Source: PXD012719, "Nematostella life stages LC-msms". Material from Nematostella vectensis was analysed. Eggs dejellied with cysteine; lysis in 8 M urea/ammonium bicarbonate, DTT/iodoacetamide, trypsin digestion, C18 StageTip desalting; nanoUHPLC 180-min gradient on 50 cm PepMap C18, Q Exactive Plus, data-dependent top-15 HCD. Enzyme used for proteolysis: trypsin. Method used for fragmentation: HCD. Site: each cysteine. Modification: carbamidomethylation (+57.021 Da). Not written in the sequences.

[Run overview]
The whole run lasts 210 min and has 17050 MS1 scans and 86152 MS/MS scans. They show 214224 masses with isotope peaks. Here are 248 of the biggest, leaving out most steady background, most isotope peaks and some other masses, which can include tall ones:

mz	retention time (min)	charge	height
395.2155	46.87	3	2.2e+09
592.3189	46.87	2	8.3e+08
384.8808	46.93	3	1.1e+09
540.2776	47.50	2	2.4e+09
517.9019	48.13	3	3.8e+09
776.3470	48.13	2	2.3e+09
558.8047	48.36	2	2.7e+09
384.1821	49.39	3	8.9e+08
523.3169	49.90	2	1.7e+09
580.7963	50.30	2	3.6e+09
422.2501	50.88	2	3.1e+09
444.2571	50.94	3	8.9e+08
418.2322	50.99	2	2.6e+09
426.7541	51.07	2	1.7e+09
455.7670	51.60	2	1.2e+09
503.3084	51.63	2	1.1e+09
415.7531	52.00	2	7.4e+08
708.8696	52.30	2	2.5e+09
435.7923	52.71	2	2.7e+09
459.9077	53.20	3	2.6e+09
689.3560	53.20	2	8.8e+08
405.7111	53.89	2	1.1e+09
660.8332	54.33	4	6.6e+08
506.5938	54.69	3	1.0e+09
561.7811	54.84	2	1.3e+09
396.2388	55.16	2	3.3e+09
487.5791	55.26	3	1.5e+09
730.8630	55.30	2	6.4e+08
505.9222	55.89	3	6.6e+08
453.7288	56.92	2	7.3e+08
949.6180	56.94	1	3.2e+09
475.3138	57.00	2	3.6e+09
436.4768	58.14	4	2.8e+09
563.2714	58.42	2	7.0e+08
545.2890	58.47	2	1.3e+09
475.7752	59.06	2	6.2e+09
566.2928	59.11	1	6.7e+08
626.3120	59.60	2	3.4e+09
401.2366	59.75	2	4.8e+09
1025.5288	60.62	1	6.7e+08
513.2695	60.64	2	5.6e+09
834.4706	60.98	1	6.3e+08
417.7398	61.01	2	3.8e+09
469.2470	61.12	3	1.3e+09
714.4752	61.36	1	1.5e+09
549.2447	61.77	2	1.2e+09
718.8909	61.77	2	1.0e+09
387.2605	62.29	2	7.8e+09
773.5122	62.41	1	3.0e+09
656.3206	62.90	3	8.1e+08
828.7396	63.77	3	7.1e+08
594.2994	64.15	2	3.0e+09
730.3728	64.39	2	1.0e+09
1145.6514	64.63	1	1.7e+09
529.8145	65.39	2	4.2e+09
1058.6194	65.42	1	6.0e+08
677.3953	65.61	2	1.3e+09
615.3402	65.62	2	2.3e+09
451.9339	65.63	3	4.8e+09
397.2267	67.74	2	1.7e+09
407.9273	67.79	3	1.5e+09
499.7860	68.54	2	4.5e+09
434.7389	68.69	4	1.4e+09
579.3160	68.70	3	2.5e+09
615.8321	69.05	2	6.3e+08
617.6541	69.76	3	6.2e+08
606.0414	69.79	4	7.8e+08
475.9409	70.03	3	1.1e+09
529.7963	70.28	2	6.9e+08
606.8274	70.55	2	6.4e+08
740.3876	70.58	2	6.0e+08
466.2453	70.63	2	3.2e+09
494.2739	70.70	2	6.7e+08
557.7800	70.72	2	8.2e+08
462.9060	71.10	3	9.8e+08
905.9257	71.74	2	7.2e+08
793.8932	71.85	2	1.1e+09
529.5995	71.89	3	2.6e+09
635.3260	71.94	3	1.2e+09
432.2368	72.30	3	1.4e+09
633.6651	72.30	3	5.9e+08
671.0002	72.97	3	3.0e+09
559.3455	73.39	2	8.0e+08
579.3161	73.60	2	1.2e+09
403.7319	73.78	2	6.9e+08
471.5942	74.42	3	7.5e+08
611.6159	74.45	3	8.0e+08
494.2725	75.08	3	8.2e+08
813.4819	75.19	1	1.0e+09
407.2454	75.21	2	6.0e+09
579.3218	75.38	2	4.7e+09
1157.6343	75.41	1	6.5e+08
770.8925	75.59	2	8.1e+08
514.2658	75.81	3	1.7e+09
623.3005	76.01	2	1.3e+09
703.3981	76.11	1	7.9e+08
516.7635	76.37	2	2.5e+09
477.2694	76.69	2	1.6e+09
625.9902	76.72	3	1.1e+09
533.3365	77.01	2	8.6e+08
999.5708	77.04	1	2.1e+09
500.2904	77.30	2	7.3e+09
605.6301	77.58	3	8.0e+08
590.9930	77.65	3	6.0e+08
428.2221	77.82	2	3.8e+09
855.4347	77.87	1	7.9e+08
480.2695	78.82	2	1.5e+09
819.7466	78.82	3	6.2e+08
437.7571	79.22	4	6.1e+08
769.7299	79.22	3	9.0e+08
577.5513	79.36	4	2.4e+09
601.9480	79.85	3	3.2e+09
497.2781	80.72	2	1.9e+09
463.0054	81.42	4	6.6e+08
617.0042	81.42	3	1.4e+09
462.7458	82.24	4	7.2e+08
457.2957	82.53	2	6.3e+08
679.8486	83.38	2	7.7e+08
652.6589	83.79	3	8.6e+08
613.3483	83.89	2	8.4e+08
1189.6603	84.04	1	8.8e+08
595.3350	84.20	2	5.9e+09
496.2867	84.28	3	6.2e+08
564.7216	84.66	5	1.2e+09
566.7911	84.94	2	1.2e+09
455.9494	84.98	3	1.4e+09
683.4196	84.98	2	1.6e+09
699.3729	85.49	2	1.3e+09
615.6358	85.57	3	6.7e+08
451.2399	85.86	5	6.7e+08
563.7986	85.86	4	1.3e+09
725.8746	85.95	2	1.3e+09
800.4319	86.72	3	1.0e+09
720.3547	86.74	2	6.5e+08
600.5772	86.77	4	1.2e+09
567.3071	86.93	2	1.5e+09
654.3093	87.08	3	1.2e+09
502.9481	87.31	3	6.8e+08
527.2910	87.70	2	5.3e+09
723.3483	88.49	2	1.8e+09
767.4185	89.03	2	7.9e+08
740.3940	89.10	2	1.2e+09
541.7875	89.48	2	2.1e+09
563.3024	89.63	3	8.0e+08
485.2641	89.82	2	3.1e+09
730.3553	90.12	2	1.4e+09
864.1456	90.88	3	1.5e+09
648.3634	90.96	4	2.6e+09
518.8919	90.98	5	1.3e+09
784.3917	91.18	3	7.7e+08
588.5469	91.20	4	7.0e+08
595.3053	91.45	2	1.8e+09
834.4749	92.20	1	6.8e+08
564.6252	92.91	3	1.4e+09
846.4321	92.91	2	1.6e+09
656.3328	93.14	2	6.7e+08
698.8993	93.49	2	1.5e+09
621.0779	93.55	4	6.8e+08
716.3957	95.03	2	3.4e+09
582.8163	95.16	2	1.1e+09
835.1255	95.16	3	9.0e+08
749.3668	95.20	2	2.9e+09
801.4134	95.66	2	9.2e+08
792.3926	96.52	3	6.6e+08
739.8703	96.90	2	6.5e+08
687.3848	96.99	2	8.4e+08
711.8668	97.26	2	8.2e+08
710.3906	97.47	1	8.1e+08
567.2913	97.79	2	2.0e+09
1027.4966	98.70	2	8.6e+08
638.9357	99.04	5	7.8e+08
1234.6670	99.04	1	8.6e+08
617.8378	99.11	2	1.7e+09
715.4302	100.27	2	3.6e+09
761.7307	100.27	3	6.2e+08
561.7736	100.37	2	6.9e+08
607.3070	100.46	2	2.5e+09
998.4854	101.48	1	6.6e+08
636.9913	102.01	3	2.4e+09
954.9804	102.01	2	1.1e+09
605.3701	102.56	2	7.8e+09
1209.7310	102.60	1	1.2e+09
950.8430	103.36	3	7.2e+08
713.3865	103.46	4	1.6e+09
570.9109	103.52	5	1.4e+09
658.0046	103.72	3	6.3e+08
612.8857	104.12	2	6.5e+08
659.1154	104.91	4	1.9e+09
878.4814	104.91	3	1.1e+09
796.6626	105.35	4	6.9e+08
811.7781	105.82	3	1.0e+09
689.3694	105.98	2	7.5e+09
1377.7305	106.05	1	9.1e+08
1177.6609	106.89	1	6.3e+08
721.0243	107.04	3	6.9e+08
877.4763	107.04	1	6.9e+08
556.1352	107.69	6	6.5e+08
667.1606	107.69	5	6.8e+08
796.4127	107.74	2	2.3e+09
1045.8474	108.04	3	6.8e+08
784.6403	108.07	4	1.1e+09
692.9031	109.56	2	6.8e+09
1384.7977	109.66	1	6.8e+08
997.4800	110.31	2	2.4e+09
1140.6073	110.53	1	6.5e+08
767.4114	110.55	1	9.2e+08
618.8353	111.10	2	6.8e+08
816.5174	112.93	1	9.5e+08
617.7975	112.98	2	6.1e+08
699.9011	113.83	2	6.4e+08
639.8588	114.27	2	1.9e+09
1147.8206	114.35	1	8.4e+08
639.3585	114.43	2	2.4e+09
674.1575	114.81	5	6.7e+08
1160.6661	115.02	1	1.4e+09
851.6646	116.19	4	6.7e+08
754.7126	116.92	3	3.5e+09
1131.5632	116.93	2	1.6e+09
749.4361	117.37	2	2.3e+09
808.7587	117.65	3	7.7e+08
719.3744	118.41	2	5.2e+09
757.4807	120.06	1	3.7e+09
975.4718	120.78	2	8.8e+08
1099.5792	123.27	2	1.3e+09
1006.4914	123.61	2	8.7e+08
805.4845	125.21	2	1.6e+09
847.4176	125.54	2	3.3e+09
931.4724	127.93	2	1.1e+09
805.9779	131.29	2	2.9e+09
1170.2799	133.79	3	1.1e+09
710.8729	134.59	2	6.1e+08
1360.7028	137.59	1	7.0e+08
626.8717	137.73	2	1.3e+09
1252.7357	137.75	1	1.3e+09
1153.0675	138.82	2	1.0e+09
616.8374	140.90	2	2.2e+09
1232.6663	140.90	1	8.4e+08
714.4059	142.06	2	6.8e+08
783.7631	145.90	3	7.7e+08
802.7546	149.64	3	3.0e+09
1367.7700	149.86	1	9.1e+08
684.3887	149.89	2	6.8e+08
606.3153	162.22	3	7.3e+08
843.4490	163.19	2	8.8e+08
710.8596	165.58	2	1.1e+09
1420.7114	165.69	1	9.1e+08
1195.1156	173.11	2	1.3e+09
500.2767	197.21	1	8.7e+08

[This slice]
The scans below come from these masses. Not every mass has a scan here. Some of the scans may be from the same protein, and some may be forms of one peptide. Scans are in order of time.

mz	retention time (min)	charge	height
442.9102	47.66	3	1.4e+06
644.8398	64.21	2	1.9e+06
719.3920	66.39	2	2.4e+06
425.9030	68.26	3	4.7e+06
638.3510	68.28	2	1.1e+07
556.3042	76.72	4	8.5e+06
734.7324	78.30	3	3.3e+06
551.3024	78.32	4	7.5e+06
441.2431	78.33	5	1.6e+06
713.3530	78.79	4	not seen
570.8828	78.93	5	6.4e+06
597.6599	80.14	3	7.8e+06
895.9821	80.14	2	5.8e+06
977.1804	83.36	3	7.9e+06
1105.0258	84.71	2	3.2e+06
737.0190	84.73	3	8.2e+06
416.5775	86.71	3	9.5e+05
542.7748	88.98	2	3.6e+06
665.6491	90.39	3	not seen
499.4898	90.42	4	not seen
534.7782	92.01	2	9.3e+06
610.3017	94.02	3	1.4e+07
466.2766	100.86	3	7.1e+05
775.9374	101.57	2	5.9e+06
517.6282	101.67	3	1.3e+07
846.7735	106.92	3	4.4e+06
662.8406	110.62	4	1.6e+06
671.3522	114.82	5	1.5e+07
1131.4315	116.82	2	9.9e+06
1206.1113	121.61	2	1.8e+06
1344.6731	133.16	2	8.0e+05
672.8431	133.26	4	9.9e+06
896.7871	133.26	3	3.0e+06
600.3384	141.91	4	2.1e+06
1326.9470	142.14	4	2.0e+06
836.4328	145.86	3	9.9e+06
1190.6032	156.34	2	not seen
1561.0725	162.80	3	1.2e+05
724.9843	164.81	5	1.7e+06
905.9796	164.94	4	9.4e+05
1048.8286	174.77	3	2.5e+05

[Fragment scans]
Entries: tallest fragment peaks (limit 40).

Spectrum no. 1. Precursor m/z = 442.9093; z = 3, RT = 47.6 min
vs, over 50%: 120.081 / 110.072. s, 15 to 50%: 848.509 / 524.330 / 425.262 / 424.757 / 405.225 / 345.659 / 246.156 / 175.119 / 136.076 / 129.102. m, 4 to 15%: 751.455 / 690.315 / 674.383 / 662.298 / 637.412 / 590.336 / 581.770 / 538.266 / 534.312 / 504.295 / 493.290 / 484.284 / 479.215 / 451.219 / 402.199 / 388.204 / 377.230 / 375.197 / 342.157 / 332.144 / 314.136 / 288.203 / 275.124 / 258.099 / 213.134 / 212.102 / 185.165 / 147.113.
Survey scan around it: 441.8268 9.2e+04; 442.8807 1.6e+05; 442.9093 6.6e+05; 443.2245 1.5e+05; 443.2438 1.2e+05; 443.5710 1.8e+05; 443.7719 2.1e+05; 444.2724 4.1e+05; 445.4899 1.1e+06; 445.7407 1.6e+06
Annotation: 110.072 (imm H); 120.081 (imm F); 175.119 (y(1)+); 212.102 (internal-PN); 213.134 (y(3)++); 275.124 (internal-HH); 288.203 (y(2)+); 332.144 (internal-GHH); 342.157 (b(3)+); 345.659 (b(6)++); 402.199 (b(7)++); 424.757 (y(7)++); 425.262 (y(3)+); 451.219 (a(4)+); 479.215 (b(4)+); 493.290 (y(8)++); 524.330 (y(4)+); 590.336 (y(10)++); 637.412 (y(5)+); 690.315 (b(6)+); 751.455 (y(6)+); 848.509 (y(7)+)
Peptide: FGHHPNIVHLR 0.99

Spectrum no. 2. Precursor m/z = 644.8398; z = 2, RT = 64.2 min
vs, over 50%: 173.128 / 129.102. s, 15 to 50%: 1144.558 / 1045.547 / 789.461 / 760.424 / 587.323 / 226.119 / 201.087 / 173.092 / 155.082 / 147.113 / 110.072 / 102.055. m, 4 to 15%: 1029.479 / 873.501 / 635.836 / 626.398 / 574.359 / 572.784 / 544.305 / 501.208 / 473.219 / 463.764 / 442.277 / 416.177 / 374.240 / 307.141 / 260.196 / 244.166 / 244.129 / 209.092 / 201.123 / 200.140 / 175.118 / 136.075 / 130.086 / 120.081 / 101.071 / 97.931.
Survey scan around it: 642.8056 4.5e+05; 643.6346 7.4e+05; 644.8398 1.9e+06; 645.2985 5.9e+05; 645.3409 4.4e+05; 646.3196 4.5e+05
Annotation: 129.102 (y(1)-H2O+); 130.086 (y(1)-NH3+); 147.113 (y(1)+); 226.119 (b(2)-H2O+); 244.129 (b(2)+); 260.196 (y(2)+); 374.240 (y(3)+); 416.177 (b(4)+); 574.359 (y(5)+); 587.323 (y(11)++); 635.836 (precursor-H2O++); 760.424 (y(7)+); 873.501 (y(8)+); 1029.479 (b(10)+); 1045.547 (y(10)+)
Peptide: DKGDIADSINIK 0.99

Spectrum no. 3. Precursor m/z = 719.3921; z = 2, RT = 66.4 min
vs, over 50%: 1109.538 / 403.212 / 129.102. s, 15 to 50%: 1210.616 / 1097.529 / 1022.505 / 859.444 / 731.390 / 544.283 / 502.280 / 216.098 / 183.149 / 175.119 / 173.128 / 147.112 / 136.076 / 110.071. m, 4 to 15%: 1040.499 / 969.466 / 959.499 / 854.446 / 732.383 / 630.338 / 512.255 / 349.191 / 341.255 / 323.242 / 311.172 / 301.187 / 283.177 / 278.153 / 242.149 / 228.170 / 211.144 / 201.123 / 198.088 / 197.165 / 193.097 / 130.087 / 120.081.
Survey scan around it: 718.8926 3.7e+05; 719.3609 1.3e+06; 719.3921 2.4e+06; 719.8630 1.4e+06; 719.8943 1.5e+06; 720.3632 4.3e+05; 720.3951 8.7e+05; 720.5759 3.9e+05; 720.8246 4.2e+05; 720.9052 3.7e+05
Annotation: 129.102 (y(1)-H2O+); 130.087 (y(1)-NH3+); 136.076 (imm Y); 147.112 (y(1)+); 211.144 (b(2)-NH3+); 228.170 (b(2)+); 242.149 (internal-IGA); 278.153 (y(2)+); 323.242 (b(3)-H2O+); 341.255 (b(3)+); 349.191 (y(3)+); 512.255 (y(4)+); 854.446 (y(8)+); 969.466 (y(9)+); 1022.505 (y(10)-H2O+); 1040.499 (y(10)+); 1097.529 (y(11)+); 1210.616 (y(12)+)
Peptide: KVIGADAGTLYAMK 0.99

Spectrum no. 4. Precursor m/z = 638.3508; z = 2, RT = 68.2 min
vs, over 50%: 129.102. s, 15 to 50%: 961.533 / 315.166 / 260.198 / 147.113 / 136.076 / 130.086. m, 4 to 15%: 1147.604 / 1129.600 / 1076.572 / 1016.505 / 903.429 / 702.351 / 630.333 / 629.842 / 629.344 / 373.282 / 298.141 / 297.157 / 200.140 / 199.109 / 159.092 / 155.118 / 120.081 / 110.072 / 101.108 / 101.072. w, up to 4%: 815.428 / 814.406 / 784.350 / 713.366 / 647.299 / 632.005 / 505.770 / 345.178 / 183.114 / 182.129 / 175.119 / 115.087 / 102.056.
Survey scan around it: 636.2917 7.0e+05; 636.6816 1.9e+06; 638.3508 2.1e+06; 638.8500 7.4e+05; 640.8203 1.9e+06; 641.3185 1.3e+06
Annotation: 101.072 (imm Q); 101.108 (a(1)+); 102.056 (imm E); 120.081 (imm F); 129.102 (y(1)-H2O+); 130.086 (y(1)-NH3+); 147.113 (y(1)+); 182.129 (b(2)-H2O+); 183.114 (b(2)-NH3+); 200.140 (b(2)+); 260.198 (y(2)+); 297.157 (b(3)-H2O+); 298.141 (b(3)-NH3+); 315.166 (b(3)+); 373.282 (y(3)+); 629.344 (precursor-H2O++); 629.842 (precursor-NH3++); 702.351 (internal-PSQFEL); 903.429 (b(8)+); 961.533 (y(8)+); 1016.505 (b(9)+); 1076.572 (y(9)+); 1129.600 (b(10)+); 1147.604 (y(10)+)
Peptide: KADPSQFELLK 0.99

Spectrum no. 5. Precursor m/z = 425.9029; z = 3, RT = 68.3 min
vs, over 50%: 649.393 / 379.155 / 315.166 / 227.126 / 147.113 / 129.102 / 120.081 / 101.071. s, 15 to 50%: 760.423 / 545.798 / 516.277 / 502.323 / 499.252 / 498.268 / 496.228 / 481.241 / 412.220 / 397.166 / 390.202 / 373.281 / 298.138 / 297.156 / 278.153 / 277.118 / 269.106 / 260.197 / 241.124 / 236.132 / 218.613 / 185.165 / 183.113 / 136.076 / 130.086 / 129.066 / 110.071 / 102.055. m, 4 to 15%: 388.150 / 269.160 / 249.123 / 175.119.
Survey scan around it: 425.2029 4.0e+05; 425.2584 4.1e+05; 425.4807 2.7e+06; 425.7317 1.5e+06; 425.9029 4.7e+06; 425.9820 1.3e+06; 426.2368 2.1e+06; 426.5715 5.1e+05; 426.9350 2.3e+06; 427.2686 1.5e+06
Same neutral mass as scan 4, at another charge and at about the same time. Recurring here: scan 4's b(3)+, y(1)+, y(2)+ and y(3)+.
Annotation: 101.071 (imm Q); 102.055 (imm E); 120.081 (imm F); 129.102 (y(1)-H2O+); 130.086 (y(1)-NH3+); 147.113 (y(1)+); 183.113 (b(2)-NH3+); 241.124 (b(5)-H2O++); 249.123 (internal-FE-CO); 260.197 (y(2)+); 277.118 (internal-FE); 297.156 (b(3)-H2O+); 298.138 (b(3)-NH3+); 315.166 (b(3)+); 373.281 (y(3)+); 390.202 (internal-FEL); 412.220 (b(4)+); 481.241 (b(5)-H2O+); 499.252 (b(5)+); 502.323 (y(4)+); 649.393 (y(5)+); 760.423 (y(6)-NH3+)
Peptide: KADPSQFELLK 0.99

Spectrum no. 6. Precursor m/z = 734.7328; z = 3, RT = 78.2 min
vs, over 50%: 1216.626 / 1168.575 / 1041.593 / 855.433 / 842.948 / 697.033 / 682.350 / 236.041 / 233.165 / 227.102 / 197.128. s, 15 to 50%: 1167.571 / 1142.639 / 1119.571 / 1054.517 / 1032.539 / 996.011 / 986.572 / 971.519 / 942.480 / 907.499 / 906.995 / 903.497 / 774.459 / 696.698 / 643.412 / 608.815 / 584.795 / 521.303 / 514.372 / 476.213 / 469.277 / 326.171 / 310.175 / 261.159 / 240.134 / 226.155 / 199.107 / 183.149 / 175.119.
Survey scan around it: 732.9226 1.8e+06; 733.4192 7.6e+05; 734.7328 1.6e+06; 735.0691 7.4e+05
Annotation: 175.119 (y(1)+); 233.165 (a(2)+); 261.159 (b(2)+); 469.277 (internal-PKKD); 514.372 (y(4)+); 608.815 (y(10)++); 643.412 (y(5)+); 697.033 (y(17)+++); 774.459 (y(6)+); 842.948 (y(14)++); 903.497 (y(7)+); 906.995 (y(15)++); 907.499 (y(15)++ isotope); 971.519 (y(16)++); 986.572 (b(8)+); 1032.539 (y(8)+); 1119.571 (y(9)+); 1216.626 (y(10)+)
Peptide: IFEKPKKDPSEEMEILLR 0.99

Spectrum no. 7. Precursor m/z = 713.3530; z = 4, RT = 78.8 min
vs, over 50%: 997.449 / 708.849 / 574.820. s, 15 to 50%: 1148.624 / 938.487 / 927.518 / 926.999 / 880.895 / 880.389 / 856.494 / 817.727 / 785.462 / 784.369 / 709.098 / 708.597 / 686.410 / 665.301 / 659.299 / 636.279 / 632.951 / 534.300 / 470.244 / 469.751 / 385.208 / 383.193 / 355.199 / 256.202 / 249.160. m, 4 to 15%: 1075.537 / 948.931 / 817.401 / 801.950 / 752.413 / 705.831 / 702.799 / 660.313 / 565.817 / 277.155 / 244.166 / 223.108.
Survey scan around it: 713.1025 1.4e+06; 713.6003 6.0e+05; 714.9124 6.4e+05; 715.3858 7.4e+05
Annotation: 383.193 (b(4)-NH3+); 470.244 (y(8)++); 632.951 (y(17)+++); 665.301 (y(18)+++); 705.831 (y(13)++); 708.597 (precursor-H2O++++); 708.849 (precursor-NH3++++); 709.098 (precursor-NH3++++ isotope); 784.369 (y(21)+++); 817.401 (y(22)+++); 856.494 (b(8)+); 880.389 (y(16)++); 880.895 (y(16)++ isotope); 948.931 (y(17)++); 997.449 (y(18)++)
Peptide: QTGLVMLLPHGYEGMGPEHSSARPER selected as M+1 0.90

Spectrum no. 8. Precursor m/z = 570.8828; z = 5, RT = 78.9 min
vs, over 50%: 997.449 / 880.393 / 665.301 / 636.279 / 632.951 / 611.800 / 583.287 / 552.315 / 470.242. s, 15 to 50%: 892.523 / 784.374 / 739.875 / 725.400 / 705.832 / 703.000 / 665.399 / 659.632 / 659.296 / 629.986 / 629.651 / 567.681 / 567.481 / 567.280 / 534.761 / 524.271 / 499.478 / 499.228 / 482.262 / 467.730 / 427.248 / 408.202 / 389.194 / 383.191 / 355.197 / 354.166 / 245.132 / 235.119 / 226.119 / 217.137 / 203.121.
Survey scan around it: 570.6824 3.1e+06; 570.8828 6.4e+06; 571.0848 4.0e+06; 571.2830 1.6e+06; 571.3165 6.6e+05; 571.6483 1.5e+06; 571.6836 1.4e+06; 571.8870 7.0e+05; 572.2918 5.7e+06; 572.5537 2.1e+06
Annotation: 217.137 (internal-ML-CO); 235.119 (internal-PH); 245.132 (internal-ML); 383.191 (b(4)-NH3+); 389.194 (y(10)+++); 408.202 (y(11)+++); 470.242 (y(8)++); 482.262 (b(5)-NH3+); 534.761 (y(9)++); 567.280 (precursor-NH3^5); 567.481 (precursor-NH3^5 isotope); 567.681 (precursor-NH3^5 2nd isotope); 583.287 (y(10)++); 611.800 (y(11)++); 632.951 (y(17)+++); 665.301 (y(18)+++); 703.000 (y(19)+++); 705.832 (y(13)++); 725.400 (b(7)-H2O+); 739.875 (b(14)-H2O++); 784.374 (y(21)+++); 880.393 (y(16)++); 997.449 (y(18)++)
Peptide: QTGLVMLLPHGYEGMGPEHSSARPER selected as M+1 0.90

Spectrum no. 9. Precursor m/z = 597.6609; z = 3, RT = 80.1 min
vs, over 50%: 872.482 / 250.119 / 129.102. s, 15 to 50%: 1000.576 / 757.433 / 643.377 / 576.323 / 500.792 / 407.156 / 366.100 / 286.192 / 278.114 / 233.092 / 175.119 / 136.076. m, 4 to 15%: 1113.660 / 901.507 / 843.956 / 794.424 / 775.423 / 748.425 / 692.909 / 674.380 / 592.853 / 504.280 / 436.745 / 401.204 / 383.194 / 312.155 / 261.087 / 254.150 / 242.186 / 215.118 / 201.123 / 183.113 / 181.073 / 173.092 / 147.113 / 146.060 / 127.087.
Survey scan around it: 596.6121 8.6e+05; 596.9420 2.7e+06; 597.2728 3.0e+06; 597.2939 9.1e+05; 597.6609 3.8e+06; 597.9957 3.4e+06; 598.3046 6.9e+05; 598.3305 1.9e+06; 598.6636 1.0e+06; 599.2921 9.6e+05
Annotation: 136.076 (imm Y); 173.092 (internal-TA); 175.119 (y(1)+); 183.113 (internal-VT-H2O); 201.123 (internal-VT); 242.186 (internal-IK); 250.119 (a(2)+); 261.087 (b(2)-NH3+); 278.114 (b(2)+); 401.204 (internal-EVTA); 407.156 (b(3)+); 436.745 (y(8)++); 500.792 (y(9)++); 504.280 (y(4)+); 592.853 (y(11)++); 643.377 (y(12)++); 674.380 (y(6)+); 692.909 (y(13)++); 748.425 (y(14)-H2O++); 757.433 (y(14)++); 775.423 (y(7)+); 872.482 (y(8)+); 1000.576 (y(9)+); 1113.660 (y(10)+)
Peptide: NYEVTAIKPTGITLDR 0.99

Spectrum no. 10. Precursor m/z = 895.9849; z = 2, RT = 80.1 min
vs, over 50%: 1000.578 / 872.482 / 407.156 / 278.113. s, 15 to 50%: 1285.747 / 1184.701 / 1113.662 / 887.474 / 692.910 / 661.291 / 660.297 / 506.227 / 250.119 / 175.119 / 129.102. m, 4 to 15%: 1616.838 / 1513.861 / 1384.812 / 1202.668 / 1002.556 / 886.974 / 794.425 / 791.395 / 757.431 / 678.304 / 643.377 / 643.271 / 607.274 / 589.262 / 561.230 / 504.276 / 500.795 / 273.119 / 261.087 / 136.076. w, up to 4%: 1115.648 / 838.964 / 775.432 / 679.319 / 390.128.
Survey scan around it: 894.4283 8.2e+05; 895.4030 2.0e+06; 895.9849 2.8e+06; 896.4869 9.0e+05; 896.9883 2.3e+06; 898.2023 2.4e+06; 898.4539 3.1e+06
Same neutral mass as scan 9, at another charge and at about the same time. Shared peaks include scan 9's y(7)+, y(8)+, y(9)+, y(9)++, y(10)+, y(12)++, y(13)++ and y(14)++.
Annotation: 136.076 (imm Y); 175.119 (y(1)+); 250.119 (a(2)+); 261.087 (b(2)-NH3+); 273.119 (y(2)-NH3+); 278.113 (b(2)+); 390.128 (b(3)-NH3+); 407.156 (b(3)+); 500.795 (y(9)++); 504.276 (y(4)+); 506.227 (b(4)+); 589.262 (b(5)-H2O+); 607.274 (b(5)+); 643.377 (y(12)++); 660.297 (b(6)-H2O+); 678.304 (b(6)+); 692.910 (y(13)++); 757.431 (y(14)++); 775.432 (y(7)+); 791.395 (b(7)+); 838.964 (y(15)++); 872.482 (y(8)+); 886.974 (precursor-H2O++); 887.474 (precursor-NH3++); 1000.578 (y(9)+); 1113.662 (y(10)+); 1184.701 (y(11)+); 1285.747 (y(12)+); 1384.812 (y(13)+); 1513.861 (y(14)+); 1616.838 (b(15)+)
Peptide: NYEVTAIKPTGITLDR 0.99

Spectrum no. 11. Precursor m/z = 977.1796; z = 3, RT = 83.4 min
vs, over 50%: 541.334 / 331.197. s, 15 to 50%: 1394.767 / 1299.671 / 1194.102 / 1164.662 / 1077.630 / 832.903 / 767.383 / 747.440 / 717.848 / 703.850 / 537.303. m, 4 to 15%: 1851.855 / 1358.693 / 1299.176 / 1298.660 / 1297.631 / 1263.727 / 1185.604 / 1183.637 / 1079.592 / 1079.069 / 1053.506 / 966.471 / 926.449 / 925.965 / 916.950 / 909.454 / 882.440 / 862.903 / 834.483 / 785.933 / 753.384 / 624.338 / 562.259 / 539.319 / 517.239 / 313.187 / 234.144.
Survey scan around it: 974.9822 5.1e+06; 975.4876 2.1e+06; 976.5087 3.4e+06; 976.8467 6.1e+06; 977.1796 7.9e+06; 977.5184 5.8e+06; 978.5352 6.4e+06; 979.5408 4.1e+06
Annotation: none made
Peptide: none found

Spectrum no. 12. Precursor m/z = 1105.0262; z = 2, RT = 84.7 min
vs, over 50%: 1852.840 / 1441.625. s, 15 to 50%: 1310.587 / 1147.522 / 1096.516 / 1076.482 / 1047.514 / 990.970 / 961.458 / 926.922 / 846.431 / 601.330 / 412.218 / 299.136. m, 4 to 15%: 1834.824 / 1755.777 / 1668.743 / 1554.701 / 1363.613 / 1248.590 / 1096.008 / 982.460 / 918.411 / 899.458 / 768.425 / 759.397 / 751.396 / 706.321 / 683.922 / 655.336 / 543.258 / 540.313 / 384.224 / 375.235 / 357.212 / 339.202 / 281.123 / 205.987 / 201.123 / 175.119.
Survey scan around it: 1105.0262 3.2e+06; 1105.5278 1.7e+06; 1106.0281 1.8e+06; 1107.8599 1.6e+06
Annotation: 175.119 (y(1)+); 201.123 (a(2)+); 281.123 (internal-PSN-H2O); 299.136 (internal-PSN); 339.202 (b(3)-H2O+); 357.212 (b(3)+); 375.235 (y(3)+); 412.218 (internal-PSNI); 543.258 (internal-PSNIM); 601.330 (y(5)+); 655.336 (b(6)+); 706.321 (internal-PSNIMY); 751.396 (b(7)-NH3+); 759.397 (y(7)+); 768.425 (b(7)+); 846.431 (y(8)+); 899.458 (b(8)+); 918.411 (y(17)-NH3++); 926.922 (y(17)++); 961.458 (y(9)+); 982.460 (y(18)-NH3++); 990.970 (y(18)++); 1047.514 (y(19)++); 1076.482 (y(10)+); 1096.008 (precursor-H2O++); 1096.516 (precursor-NH3++); 1147.522 (y(11)+); 1248.590 (b(11)+); 1310.587 (y(12)+); 1363.613 (b(12)+); 1441.625 (y(13)+); 1554.701 (y(14)+); 1668.743 (y(15)+); 1755.777 (y(16)+); 1834.824 (b(17)+); 1852.840 (y(17)+)
Peptide: DLKPSNIMYADDSGTPESLR 0.99

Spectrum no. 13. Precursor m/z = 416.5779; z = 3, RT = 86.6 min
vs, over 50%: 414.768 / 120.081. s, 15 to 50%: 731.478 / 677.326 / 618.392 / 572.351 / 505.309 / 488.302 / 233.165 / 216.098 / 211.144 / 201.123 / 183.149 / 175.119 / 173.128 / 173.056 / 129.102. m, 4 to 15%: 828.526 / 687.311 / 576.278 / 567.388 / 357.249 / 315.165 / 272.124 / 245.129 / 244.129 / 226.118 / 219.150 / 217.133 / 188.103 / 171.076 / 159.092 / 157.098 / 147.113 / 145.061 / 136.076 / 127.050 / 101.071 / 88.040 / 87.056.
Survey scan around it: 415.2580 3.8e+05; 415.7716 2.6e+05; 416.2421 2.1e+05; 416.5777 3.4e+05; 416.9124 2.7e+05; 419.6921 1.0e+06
Annotation: 88.040 (a(1)+); 120.081 (imm F); 129.102 (internal-GV-CO); 145.061 (a(2)+); 157.098 (internal-GV); 173.056 (b(2)+); 175.119 (y(1)+); 183.149 (internal-PL-CO); 211.144 (internal-PL); 217.133 (internal-FP-CO); 244.129 (a(3)+); 245.129 (internal-FP); 272.124 (b(3)+); 414.768 (y(7)++); 488.302 (y(8)++); 505.309 (y(4)+); 618.392 (y(5)+); 731.478 (y(6)+); 828.526 (y(7)+)
Peptide: DGVFPLLTTKR selected as M+1 0.90

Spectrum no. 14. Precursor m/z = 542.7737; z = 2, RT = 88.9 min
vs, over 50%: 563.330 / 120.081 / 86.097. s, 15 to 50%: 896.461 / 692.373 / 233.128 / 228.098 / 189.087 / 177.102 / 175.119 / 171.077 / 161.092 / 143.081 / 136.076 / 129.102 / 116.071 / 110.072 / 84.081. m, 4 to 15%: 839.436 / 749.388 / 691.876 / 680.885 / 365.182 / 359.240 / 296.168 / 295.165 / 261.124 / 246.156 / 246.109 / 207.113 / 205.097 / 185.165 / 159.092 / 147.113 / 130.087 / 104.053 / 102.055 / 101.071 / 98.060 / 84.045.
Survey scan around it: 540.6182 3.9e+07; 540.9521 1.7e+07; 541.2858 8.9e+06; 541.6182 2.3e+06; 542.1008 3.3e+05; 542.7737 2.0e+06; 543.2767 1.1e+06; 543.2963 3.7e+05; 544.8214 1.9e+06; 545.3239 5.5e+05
Annotation: 84.045 (imm E-H2O); 86.097 (imm L/I); 102.055 (imm E); 120.081 (imm F); 161.092 (a(2)+); 171.077 (b(2)-H2O+); 175.119 (y(1)+); 177.102 (internal-GF-CO); 189.087 (b(2)+); 205.097 (internal-GF); 228.098 (b(3)-H2O+); 246.109 (b(3)+); 246.156 (y(2)+); 359.240 (y(3)+); 563.330 (y(5)+); 692.373 (y(6)+); 839.436 (y(7)+); 896.461 (y(8)+)
Peptide: STGFEGFLAR 0.99

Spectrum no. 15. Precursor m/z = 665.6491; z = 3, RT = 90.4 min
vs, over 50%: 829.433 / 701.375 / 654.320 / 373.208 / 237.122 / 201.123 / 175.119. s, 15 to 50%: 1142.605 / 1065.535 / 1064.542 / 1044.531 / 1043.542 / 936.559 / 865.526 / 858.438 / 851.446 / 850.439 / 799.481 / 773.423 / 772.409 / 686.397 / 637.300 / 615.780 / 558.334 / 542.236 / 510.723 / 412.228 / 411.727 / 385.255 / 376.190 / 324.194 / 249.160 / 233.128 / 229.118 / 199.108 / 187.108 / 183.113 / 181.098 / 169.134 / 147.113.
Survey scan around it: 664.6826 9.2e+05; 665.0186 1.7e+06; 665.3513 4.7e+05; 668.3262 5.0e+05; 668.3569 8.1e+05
Annotation: 147.113 (y(1)+); 187.108 (y(3)++); 237.122 (a(2)+); 373.208 (y(3)+); 542.236 (b(9)++)
Peptide: TYCHHVGLDFMFIPEK selected as M+1 0.30

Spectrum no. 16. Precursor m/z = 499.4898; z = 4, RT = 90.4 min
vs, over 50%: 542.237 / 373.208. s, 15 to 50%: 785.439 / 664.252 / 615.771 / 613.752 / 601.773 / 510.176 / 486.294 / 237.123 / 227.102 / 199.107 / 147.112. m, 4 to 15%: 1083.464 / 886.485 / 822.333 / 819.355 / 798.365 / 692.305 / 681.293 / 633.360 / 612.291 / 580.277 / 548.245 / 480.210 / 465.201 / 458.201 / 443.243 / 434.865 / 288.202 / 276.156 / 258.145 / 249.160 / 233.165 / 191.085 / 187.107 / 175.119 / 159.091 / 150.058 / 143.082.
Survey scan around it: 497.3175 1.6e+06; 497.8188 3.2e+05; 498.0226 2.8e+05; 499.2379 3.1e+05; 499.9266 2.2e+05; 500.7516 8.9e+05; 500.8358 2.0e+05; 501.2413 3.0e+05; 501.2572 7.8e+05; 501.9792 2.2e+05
Annotation: 147.112 (y(1)+); 187.107 (y(3)++); 199.107 (internal-PE-CO); 227.102 (internal-PE); 237.123 (a(2)+); 258.145 (y(2)-H2O+); 276.156 (y(2)+); 373.208 (y(3)+); 486.294 (y(4)+); 542.237 (b(9)++); 615.771 (b(10)++); 633.360 (y(5)+); 681.293 (b(11)++); 1083.464 (b(9)+)
Peptide: TYCHHVGLDFMFIPEK selected as M+1 0.90

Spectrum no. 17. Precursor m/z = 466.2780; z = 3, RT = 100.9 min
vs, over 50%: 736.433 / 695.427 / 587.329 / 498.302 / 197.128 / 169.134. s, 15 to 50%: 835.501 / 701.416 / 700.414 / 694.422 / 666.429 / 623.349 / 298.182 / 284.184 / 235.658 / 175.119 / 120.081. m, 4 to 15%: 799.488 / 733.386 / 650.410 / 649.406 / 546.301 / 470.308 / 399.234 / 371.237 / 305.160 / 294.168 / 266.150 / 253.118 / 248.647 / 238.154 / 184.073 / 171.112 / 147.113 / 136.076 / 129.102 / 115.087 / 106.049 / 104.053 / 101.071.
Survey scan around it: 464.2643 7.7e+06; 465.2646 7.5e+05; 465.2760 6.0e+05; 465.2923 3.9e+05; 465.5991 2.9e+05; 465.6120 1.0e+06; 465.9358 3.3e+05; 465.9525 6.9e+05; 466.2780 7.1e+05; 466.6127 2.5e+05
Annotation: none made
Peptide: no peptide assigned

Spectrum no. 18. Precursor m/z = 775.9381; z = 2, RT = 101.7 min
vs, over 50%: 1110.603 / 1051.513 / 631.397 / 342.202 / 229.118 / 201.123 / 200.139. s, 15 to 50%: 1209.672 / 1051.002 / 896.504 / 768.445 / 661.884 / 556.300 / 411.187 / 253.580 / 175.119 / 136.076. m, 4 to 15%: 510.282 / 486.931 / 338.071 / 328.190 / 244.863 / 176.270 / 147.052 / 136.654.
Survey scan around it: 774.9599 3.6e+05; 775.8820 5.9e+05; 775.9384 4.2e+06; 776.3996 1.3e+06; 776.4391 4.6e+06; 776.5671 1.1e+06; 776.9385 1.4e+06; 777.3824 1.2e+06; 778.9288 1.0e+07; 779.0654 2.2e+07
Annotation: 175.119 (y(1)+); 201.123 (a(2)+); 229.118 (b(2)+); 342.202 (b(3)+); 556.300 (b(5)+); 631.397 (y(5)+); 661.884 (y(11)++); 768.445 (y(6)+); 896.504 (y(7)+); 1110.603 (y(9)+); 1209.672 (y(10)+)
Peptide: DILVDVQHPFIVR 0.99

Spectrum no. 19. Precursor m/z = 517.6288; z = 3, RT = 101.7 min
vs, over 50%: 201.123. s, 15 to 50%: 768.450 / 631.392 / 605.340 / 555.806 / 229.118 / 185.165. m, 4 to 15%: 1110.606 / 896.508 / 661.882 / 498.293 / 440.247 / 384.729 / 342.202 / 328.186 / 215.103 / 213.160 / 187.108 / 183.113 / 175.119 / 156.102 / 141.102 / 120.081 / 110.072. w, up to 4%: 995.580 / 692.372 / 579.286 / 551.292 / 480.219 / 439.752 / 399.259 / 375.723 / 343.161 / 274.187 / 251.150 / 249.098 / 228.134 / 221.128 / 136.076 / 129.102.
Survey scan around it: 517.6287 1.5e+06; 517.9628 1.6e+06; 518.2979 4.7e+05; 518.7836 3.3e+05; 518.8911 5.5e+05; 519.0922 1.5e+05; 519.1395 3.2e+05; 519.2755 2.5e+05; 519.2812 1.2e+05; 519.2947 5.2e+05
The same neutral mass as scan 18, at another charge and at about the same time. Shared peaks include that scan's b(2)+, b(3)+, y(1)+, y(5)+, y(6)+, y(7)+, y(9)+ and y(11)++.
Annotation: 110.072 (imm H); 120.081 (imm F); 175.119 (y(1)+); 185.165 (internal-LV-CO); 187.108 (internal-VD-CO); 201.123 (a(2)+); 213.160 (internal-LV); 215.103 (internal-VD); 228.134 (internal-VQ); 229.118 (b(2)+); 274.187 (y(2)+); 328.186 (internal-LVD); 342.202 (b(3)+); 343.161 (internal-DVQ); 384.729 (y(6)++); 440.247 (y(7)-NH3++); 480.219 (internal-DVQH); 498.293 (y(8)++); 555.806 (y(9)++); 605.340 (y(10)++); 631.392 (y(5)+); 661.882 (y(11)++); 768.450 (y(6)+); 896.508 (y(7)+); 995.580 (y(8)+); 1110.606 (y(9)+)
Peptide: DILVDVQHPFIVR 0.99

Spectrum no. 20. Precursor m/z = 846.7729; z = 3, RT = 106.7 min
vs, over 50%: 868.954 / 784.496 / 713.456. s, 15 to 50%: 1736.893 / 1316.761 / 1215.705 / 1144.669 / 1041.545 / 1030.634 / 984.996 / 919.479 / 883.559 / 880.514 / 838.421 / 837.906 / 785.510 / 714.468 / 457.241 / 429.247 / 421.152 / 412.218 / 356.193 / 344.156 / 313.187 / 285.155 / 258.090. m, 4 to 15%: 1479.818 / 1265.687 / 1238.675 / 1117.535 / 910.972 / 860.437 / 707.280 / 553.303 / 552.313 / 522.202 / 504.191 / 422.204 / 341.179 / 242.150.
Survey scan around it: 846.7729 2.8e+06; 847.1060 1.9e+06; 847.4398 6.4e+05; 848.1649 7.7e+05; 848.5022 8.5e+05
Annotation: 258.090 (internal-PC); 285.155 (internal-NGL); 344.156 (b(4)+); 421.152 (internal-PCY); 429.247 (a(5)+); 457.241 (b(5)+); 522.202 (internal-TPCY); 552.313 (b(6)-H2O+); 553.303 (b(6)-NH3+); 707.280 (internal-PCYTAN); 713.456 (y(6)+); 784.496 (y(7)+); 860.437 (y(15)-NH3++); 868.954 (y(15)++); 883.559 (y(8)+); 910.972 (y(16)-NH3++); 919.479 (y(16)++); 984.996 (y(17)++); 1030.634 (y(9)+); 1041.545 (y(18)++); 1144.669 (y(10)+); 1215.705 (y(11)+); 1316.761 (y(12)+); 1479.818 (y(13)+); 1736.893 (y(15)+)
Peptide: ATNGLLMTPCYTANFVAPEVLKK 0.99

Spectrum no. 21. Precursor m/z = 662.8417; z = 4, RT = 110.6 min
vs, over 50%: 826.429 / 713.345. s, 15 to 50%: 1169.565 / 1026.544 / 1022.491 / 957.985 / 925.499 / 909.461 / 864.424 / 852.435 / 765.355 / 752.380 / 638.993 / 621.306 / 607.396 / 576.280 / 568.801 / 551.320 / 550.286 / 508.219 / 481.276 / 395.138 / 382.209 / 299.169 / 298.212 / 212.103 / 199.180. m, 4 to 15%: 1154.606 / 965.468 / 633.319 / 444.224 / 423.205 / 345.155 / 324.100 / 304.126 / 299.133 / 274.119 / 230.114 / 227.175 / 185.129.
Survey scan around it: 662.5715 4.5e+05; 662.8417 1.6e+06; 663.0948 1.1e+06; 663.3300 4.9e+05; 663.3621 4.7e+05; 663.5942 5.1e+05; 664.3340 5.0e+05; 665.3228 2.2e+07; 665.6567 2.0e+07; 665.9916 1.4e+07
Annotation: 298.212 (internal-ALL); 299.133 (internal-PNS); 324.100 (b(2)+); 395.138 (b(3)+); 508.219 (b(4)+); 621.306 (b(5)+); 638.993 (y(18)+++); 752.380 (y(14)++); 852.435 (y(16)++); 909.461 (y(17)++); 957.985 (y(18)++); 1154.606 (y(22)-NH3++)
Peptide: YCALLIPNSLGALHDLAHDDQLAK 0.90

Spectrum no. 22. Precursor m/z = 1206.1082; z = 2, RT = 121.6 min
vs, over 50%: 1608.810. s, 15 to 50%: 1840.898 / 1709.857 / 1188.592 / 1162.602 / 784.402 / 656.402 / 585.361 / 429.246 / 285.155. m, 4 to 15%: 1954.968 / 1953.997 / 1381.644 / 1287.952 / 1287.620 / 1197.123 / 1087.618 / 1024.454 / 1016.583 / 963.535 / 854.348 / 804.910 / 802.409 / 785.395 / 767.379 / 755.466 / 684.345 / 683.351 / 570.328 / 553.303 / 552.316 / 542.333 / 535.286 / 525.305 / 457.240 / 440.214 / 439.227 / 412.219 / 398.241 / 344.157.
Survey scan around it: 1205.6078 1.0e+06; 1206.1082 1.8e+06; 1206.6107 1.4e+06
Annotation: 285.155 (internal-NGL); 344.157 (b(4)+); 398.241 (internal-NGLL); 429.246 (a(5)+); 439.227 (b(5)-H2O+); 440.214 (b(5)-NH3+); 457.240 (b(5)+); 542.333 (a(6)+); 552.316 (b(6)-H2O+); 553.303 (b(6)-NH3+); 570.328 (b(6)+); 585.361 (y(5)+); 656.402 (y(6)+); 683.351 (b(7)-H2O+); 684.345 (b(7)-NH3+); 755.466 (y(7)+); 784.402 (b(8)-H2O+); 785.395 (b(8)-NH3+); 802.409 (b(8)+); 804.910 (y(14)++); 1016.583 (y(9)+); 1087.618 (y(10)+); 1608.810 (y(14)+); 1709.857 (y(15)+); 1840.898 (y(16)+); 1953.997 (y(17)+)
Peptide: ATNGLLMTPCYTANFVAPEVLK selected as M+1 0.90

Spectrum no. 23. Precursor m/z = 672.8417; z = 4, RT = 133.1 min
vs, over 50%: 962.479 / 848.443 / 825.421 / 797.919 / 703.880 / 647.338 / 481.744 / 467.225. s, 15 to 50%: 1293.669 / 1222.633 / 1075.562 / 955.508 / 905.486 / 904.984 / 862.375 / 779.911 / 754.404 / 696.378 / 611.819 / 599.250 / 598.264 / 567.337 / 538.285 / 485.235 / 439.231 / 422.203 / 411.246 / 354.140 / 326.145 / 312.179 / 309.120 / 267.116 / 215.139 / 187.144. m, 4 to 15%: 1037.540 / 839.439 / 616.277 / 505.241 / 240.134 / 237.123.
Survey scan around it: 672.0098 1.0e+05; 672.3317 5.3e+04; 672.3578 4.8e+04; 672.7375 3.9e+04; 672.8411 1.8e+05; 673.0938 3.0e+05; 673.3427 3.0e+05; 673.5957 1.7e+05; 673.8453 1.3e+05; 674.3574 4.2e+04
Annotation: 187.144 (internal-TL-CO); 215.139 (internal-TL); 312.179 (y(2)+); 354.140 (b(4)-H2O+); 411.246 (y(3)+); 467.225 (b(5)-H2O+); 481.744 (y(8)++); 485.235 (b(5)+); 538.285 (y(9)++); 567.337 (y(5)+); 598.264 (b(6)-H2O+); 599.250 (b(6)-NH3+); 611.819 (y(10)++); 616.277 (b(6)+); 647.338 (y(11)++); 696.378 (y(6)+); 703.880 (y(12)++); 754.404 (y(13)++); 797.919 (y(14)++); 825.421 (y(7)+); 839.439 (y(15)-H2O++); 848.443 (y(15)++); 862.375 (b(8)-H2O+); 904.984 (y(16)++); 905.486 (y(16)++ isotope); 955.508 (y(17)++); 962.479 (y(8)+); 1075.562 (y(9)+); 1222.633 (y(10)+); 1293.669 (y(11)+)
Peptide: EAGNIMYTLTSTIAFLHEEGVVHR 0.99

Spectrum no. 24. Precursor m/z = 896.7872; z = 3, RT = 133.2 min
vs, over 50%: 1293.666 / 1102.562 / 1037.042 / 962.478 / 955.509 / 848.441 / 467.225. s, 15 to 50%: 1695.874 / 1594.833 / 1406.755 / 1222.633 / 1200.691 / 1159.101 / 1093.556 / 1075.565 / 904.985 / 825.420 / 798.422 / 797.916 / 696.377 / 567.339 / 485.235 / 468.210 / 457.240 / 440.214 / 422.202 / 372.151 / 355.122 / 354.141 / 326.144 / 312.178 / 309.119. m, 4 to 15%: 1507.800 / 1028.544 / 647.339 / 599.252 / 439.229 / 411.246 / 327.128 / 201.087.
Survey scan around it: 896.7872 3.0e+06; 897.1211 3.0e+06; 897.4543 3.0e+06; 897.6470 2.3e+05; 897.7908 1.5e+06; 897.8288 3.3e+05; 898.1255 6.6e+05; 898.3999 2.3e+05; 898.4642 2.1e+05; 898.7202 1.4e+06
The same neutral mass as scan 23, at another charge and at about the same time. Recurring here: that scan's y(9)+, y(10)+, y(11)+, y(11)++, y(14)++, y(15)++, y(16)++ and y(17)++.
Annotation: 201.087 (b(2)+); 312.178 (y(2)+); 354.141 (b(4)-H2O+); 355.122 (b(4)-NH3+); 372.151 (b(4)+); 411.246 (y(3)+); 457.240 (a(5)+); 467.225 (b(5)-H2O+); 468.210 (b(5)-NH3+); 485.235 (b(5)+); 567.339 (y(5)+); 599.252 (b(6)-NH3+); 647.339 (y(11)++); 696.377 (y(6)+); 797.916 (y(14)++); 798.422 (y(14)++ isotope); 825.420 (y(7)+); 848.441 (y(15)++); 904.985 (y(16)++); 955.509 (y(17)++); 962.478 (y(8)+); 1037.042 (y(18)++); 1075.565 (y(9)+); 1093.556 (y(19)-H2O++); 1102.562 (y(19)++); 1159.101 (y(20)++); 1222.633 (y(10)+); 1293.666 (y(11)+); 1406.755 (y(12)+); 1507.800 (y(13)+); 1594.833 (y(14)+); 1695.874 (y(15)+)
Peptide: EAGNIMYTLTSTIAFLHEEGVVHR 0.99

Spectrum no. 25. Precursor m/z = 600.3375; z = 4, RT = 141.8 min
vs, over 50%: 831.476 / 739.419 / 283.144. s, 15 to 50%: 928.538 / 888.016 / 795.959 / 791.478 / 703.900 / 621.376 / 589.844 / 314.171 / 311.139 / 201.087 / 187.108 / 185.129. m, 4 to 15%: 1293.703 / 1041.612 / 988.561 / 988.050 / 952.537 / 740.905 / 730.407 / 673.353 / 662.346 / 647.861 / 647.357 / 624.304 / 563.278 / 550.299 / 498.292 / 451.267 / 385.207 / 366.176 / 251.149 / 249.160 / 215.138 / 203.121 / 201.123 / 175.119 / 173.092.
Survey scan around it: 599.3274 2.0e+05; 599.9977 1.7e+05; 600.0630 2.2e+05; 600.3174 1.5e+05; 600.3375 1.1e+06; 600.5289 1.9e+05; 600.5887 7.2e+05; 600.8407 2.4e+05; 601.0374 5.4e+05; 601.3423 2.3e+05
Annotation: 173.092 (internal-AE-CO); 175.119 (y(1)+); 185.129 (internal-LA); 201.087 (internal-AE); 251.149 (internal-HL); 283.144 (a(2)+); 311.139 (b(2)+); 314.171 (internal-LAE); 366.176 (internal-LDH); 385.207 (internal-AELA); 451.267 (y(3)+); 589.844 (y(10)++); 621.376 (y(5)+); 624.304 (b(5)+); 647.357 (y(11)++); 647.861 (y(11)++ isotope); 703.900 (y(12)++); 730.407 (y(13)-H2O++); 739.419 (y(13)++); 791.478 (y(7)+); 795.959 (y(14)++); 831.476 (y(15)++); 888.016 (y(16)++); 928.538 (y(8)+); 952.537 (y(17)++); 988.050 (y(18)++); 988.561 (y(18)++ isotope); 1041.612 (y(9)+); 1293.703 (y(11)+)
Peptide: FYLAELALALDHLHGLGIIYR 0.99

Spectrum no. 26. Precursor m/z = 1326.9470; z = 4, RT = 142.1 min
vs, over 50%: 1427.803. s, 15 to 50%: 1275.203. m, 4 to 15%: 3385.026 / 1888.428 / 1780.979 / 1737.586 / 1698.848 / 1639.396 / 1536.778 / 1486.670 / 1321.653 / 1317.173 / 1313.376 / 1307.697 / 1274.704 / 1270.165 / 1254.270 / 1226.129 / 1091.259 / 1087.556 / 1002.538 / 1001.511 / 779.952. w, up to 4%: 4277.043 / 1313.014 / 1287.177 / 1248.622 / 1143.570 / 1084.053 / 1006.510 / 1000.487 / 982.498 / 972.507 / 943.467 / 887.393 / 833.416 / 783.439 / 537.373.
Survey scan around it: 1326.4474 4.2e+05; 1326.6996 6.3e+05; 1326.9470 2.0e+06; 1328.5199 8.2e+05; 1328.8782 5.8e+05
Annotation: none made
Peptide: none found

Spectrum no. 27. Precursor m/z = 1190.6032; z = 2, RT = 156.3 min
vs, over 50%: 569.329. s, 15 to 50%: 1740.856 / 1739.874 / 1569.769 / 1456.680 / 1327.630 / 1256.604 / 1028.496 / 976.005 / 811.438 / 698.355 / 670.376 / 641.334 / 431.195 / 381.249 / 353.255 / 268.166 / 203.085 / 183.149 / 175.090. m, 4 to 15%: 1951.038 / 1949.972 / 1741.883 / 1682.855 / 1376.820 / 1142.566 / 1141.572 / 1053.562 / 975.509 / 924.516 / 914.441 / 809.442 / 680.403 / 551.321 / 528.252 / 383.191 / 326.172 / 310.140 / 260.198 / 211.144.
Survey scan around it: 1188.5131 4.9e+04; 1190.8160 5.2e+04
Annotation: 175.090 (a(2)+); 183.149 (internal-PL-CO); 203.085 (b(2)+); 211.144 (internal-PL); 260.198 (y(2)+); 268.166 (internal-PLG); 310.140 (internal-PPD); 326.172 (internal-LDP); 381.249 (internal-PLGI); 383.191 (internal-DPLG); 431.195 (b(4)+); 528.252 (b(5)+); 551.321 (y(5)-H2O+); 569.329 (y(5)+); 641.334 (b(6)+); 670.376 (y(6)+); 698.355 (b(7)+); 811.438 (b(8)+); 914.441 (y(8)+); 924.516 (b(9)+); 975.509 (y(18)++); 976.005 (y(18)++ isotope); 1028.496 (y(9)+); 1053.562 (b(10)+); 1141.572 (y(10)+); 1142.566 (y(10)+ isotope); 1256.604 (y(11)+); 1327.630 (y(12)+); 1456.680 (y(13)+); 1569.769 (y(14)+); 1682.855 (y(15)+); 1739.874 (y(16)+)
Peptide: AMLDPLGILEADLNEDTPPDLK 0.99

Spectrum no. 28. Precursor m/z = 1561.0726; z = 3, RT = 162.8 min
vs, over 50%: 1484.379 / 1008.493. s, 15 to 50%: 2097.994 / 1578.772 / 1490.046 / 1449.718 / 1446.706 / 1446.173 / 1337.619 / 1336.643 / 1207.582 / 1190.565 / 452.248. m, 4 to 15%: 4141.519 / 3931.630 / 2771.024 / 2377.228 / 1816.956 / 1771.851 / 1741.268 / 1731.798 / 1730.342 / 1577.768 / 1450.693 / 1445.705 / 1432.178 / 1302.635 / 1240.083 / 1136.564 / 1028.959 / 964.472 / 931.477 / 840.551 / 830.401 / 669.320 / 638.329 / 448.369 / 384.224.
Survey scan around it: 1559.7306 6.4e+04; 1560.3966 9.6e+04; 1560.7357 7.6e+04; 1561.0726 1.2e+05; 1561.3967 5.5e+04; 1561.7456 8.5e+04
Annotation: none made
Peptide: no confident match

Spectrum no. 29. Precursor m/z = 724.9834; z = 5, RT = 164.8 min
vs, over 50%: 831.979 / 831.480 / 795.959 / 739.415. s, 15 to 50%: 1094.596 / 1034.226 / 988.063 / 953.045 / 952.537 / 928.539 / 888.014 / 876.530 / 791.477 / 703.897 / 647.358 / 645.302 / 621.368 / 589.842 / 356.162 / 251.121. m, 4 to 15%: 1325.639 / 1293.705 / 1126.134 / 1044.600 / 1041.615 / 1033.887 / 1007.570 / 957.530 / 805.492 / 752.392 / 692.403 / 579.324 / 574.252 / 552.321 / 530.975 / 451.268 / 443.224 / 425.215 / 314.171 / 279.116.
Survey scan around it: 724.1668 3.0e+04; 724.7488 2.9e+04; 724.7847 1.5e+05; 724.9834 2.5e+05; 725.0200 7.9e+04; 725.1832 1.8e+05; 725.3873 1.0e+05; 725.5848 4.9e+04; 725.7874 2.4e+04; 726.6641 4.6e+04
Annotation: 251.121 (internal-MF-CO); 279.116 (internal-MF); 314.171 (internal-LAE); 356.162 (b(3)-H2O+); 451.268 (y(3)+); 530.975 (y(14)+++); 552.321 (internal-KFYL); 589.842 (y(10)++); 621.368 (y(5)+); 647.358 (y(11)++); 703.897 (y(12)++); 739.415 (y(13)++); 791.477 (y(7)+); 795.959 (y(14)++); 831.480 (y(15)++); 831.979 (y(15)++ isotope); 888.014 (y(16)++); 928.539 (y(8)+); 952.537 (y(17)++); 953.045 (y(17)++ isotope); 988.063 (y(18)++); 1033.887 (y(27)+++); 1034.226 (y(27)+++ isotope); 1041.615 (y(9)+); 1044.600 (y(19)++); 1126.134 (y(20)++); 1293.705 (y(11)+)
Peptide: EIMFTEEDVKFYLAELALALDHLHGLGIIYR selected as M+1 0.99

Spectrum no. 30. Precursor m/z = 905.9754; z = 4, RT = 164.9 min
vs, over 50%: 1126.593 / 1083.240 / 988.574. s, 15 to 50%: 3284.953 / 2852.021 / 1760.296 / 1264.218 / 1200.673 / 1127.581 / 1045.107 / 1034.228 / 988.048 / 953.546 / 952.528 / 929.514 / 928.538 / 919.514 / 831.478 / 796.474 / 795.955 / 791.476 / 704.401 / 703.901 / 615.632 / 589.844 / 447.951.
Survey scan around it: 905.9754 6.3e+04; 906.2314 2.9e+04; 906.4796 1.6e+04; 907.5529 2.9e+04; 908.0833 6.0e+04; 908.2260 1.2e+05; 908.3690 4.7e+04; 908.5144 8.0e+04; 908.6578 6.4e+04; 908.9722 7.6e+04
Annotation: 589.844 (y(10)++); 703.901 (y(12)++); 704.401 (y(12)++ isotope); 791.476 (y(7)+); 795.955 (y(14)++); 831.478 (y(15)++); 928.538 (y(8)+); 988.048 (y(18)++); 1126.593 (y(29)+++)
Peptide: EIMFTEEDVKFYLAELALALDHLHGLGIIYR selected as M+1 0.90

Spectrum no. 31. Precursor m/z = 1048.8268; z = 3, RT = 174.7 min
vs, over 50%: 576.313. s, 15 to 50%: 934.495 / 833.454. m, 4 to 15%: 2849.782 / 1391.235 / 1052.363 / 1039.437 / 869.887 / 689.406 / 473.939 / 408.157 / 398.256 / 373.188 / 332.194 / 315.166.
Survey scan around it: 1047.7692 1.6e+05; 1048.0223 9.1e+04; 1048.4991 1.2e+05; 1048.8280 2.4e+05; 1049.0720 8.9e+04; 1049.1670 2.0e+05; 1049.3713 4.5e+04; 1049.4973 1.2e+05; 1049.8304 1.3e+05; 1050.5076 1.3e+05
Annotation: 315.166 (y(3)-NH3+); 332.194 (y(3)+); 373.188 (internal-PFQ); 408.157 (internal-MFE); 576.313 (y(5)+); 689.406 (y(6)+); 833.454 (y(8)+); 934.495 (y(9)+); 1039.437 (b(9)+)
Peptide: GHSQAADWWSYGVLMFEMLTGSLPFQGK selected as M+1 0.60

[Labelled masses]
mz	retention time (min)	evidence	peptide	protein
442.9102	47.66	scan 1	FGHHPNIVHLR	non-specific serine/threonine protein kinase (A7SWM6)
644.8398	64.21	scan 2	DKGDIADSINIK	Cullin-5 (A7SC24)
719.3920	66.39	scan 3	KVIGADAGTLYAMK	non-specific serine/threonine protein kinase (A7SWM6)
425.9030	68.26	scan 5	KADPSQFELLK	non-specific serine/threonine protein kinase (A7SWM6)
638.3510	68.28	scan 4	KADPSQFELLK	non-specific serine/threonine protein kinase (A7SWM6)
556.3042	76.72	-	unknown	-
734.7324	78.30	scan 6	IFEKPKKDPSEEMEILLR	non-specific serine/threonine protein kinase (A7SWM6)
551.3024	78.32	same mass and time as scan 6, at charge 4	IFEKPKKDPSEEMEILLR	non-specific serine/threonine protein kinase (A7SWM6)
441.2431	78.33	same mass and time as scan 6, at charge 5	IFEKPKKDPSEEMEILLR	non-specific serine/threonine protein kinase (A7SWM6)
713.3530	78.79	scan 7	QTGLVMLLPHGYEGMGPEHSSARPER selected as M+1	2-oxoglutarate dehydrogenase complex component E1 (A7SGK7)
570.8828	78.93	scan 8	QTGLVMLLPHGYEGMGPEHSSARPER selected as M+1	2-oxoglutarate dehydrogenase complex component E1 (A7SGK7)
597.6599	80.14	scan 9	NYEVTAIKPTGITLDR	2-oxoglutarate dehydrogenase complex component E1 (A7SGK7)
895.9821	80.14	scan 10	NYEVTAIKPTGITLDR	2-oxoglutarate dehydrogenase complex component E1 (A7SGK7)
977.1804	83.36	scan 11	unknown	-
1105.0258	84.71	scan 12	DLKPSNIMYADDSGTPESLR	non-specific serine/threonine protein kinase (A7SWM6)
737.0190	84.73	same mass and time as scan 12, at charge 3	DLKPSNIMYADDSGTPESLR	non-specific serine/threonine protein kinase (A7SWM6)
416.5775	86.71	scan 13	DGVFPLLTTKR selected as M+1	Thymidylate synthase (A7RH38)
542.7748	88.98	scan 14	STGFEGFLAR	2-oxoglutarate dehydrogenase complex component E1 (A7SGK7)
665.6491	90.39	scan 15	TYCHHVGLDFMFIPEK selected as M+1 (only a guess)	2-oxoglutarate dehydrogenase complex component E1 (A7SGK7), if the peptide is right
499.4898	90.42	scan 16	TYCHHVGLDFMFIPEK selected as M+1	2-oxoglutarate dehydrogenase complex component E1 (A7SGK7)
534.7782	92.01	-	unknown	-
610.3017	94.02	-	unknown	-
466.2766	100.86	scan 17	unknown	-
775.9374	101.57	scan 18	DILVDVQHPFIVR	non-specific serine/threonine protein kinase (A7SWM6)
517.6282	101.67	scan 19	DILVDVQHPFIVR	non-specific serine/threonine protein kinase (A7SWM6)
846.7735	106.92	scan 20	ATNGLLMTPCYTANFVAPEVLKK	non-specific serine/threonine protein kinase (A7SWM6)
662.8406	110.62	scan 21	YCALLIPNSLGALHDLAHDDQLAK	Glutamine amidotransferase-like class 1 domain-containing protein 1 (A7SGS3)
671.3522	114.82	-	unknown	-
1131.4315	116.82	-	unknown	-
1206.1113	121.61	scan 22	ATNGLLMTPCYTANFVAPEVLK selected as M+1	non-specific serine/threonine protein kinase (A7SWM6)
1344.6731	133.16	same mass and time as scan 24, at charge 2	EAGNIMYTLTSTIAFLHEEGVVHR	non-specific serine/threonine protein kinase (A7SWM6)
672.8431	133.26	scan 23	EAGNIMYTLTSTIAFLHEEGVVHR	non-specific serine/threonine protein kinase (A7SWM6)
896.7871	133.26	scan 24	EAGNIMYTLTSTIAFLHEEGVVHR	non-specific serine/threonine protein kinase (A7SWM6)
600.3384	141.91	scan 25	FYLAELALALDHLHGLGIIYR	non-specific serine/threonine protein kinase (A7SWM6)
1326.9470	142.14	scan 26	unknown	-
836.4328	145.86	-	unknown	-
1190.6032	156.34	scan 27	AMLDPLGILEADLNEDTPPDLK	2-oxoglutarate dehydrogenase complex component E1 (A7SGK7)
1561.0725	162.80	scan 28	unknown	-
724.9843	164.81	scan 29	EIMFTEEDVKFYLAELALALDHLHGLGIIYR selected as M+1	non-specific serine/threonine protein kinase (A7SWM6)
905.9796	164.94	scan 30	EIMFTEEDVKFYLAELALALDHLHGLGIIYR selected as M+1	non-specific serine/threonine protein kinase (A7SWM6)
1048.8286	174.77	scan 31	GHSQAADWWSYGVLMFEMLTGSLPFQGK selected as M+1 (uncertain)	non-specific serine/threonine protein kinase (A7SWM6), if the peptide is right

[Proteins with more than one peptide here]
- Scans 1, 3, 4, 5, 6, 12, 18, 19, 20, 22, 23, 24, 25, 29 and 30: 11 peptides of non-specific serine/threonine protein kinase (NEMVEDRAFT_v1g135493, A7SWM6). These scans cover residues 3-13, 28-41, 61-73, 103-133, 386-414, 449-492 and 504-526 of its 589 residues. Scan 31 may belong here too.
- Scans 7, 8, 9, 10, 14, 16 and 27: 5 peptides of 2-oxoglutarate dehydrogenase complex component E1 (NEMVEDRAFT_v1g189628, A7SGK7). These scans cover residues 83-104, 147-162, 195-204, 531-546 and 705-730 of its 947 residues. Scan 15 may belong here too.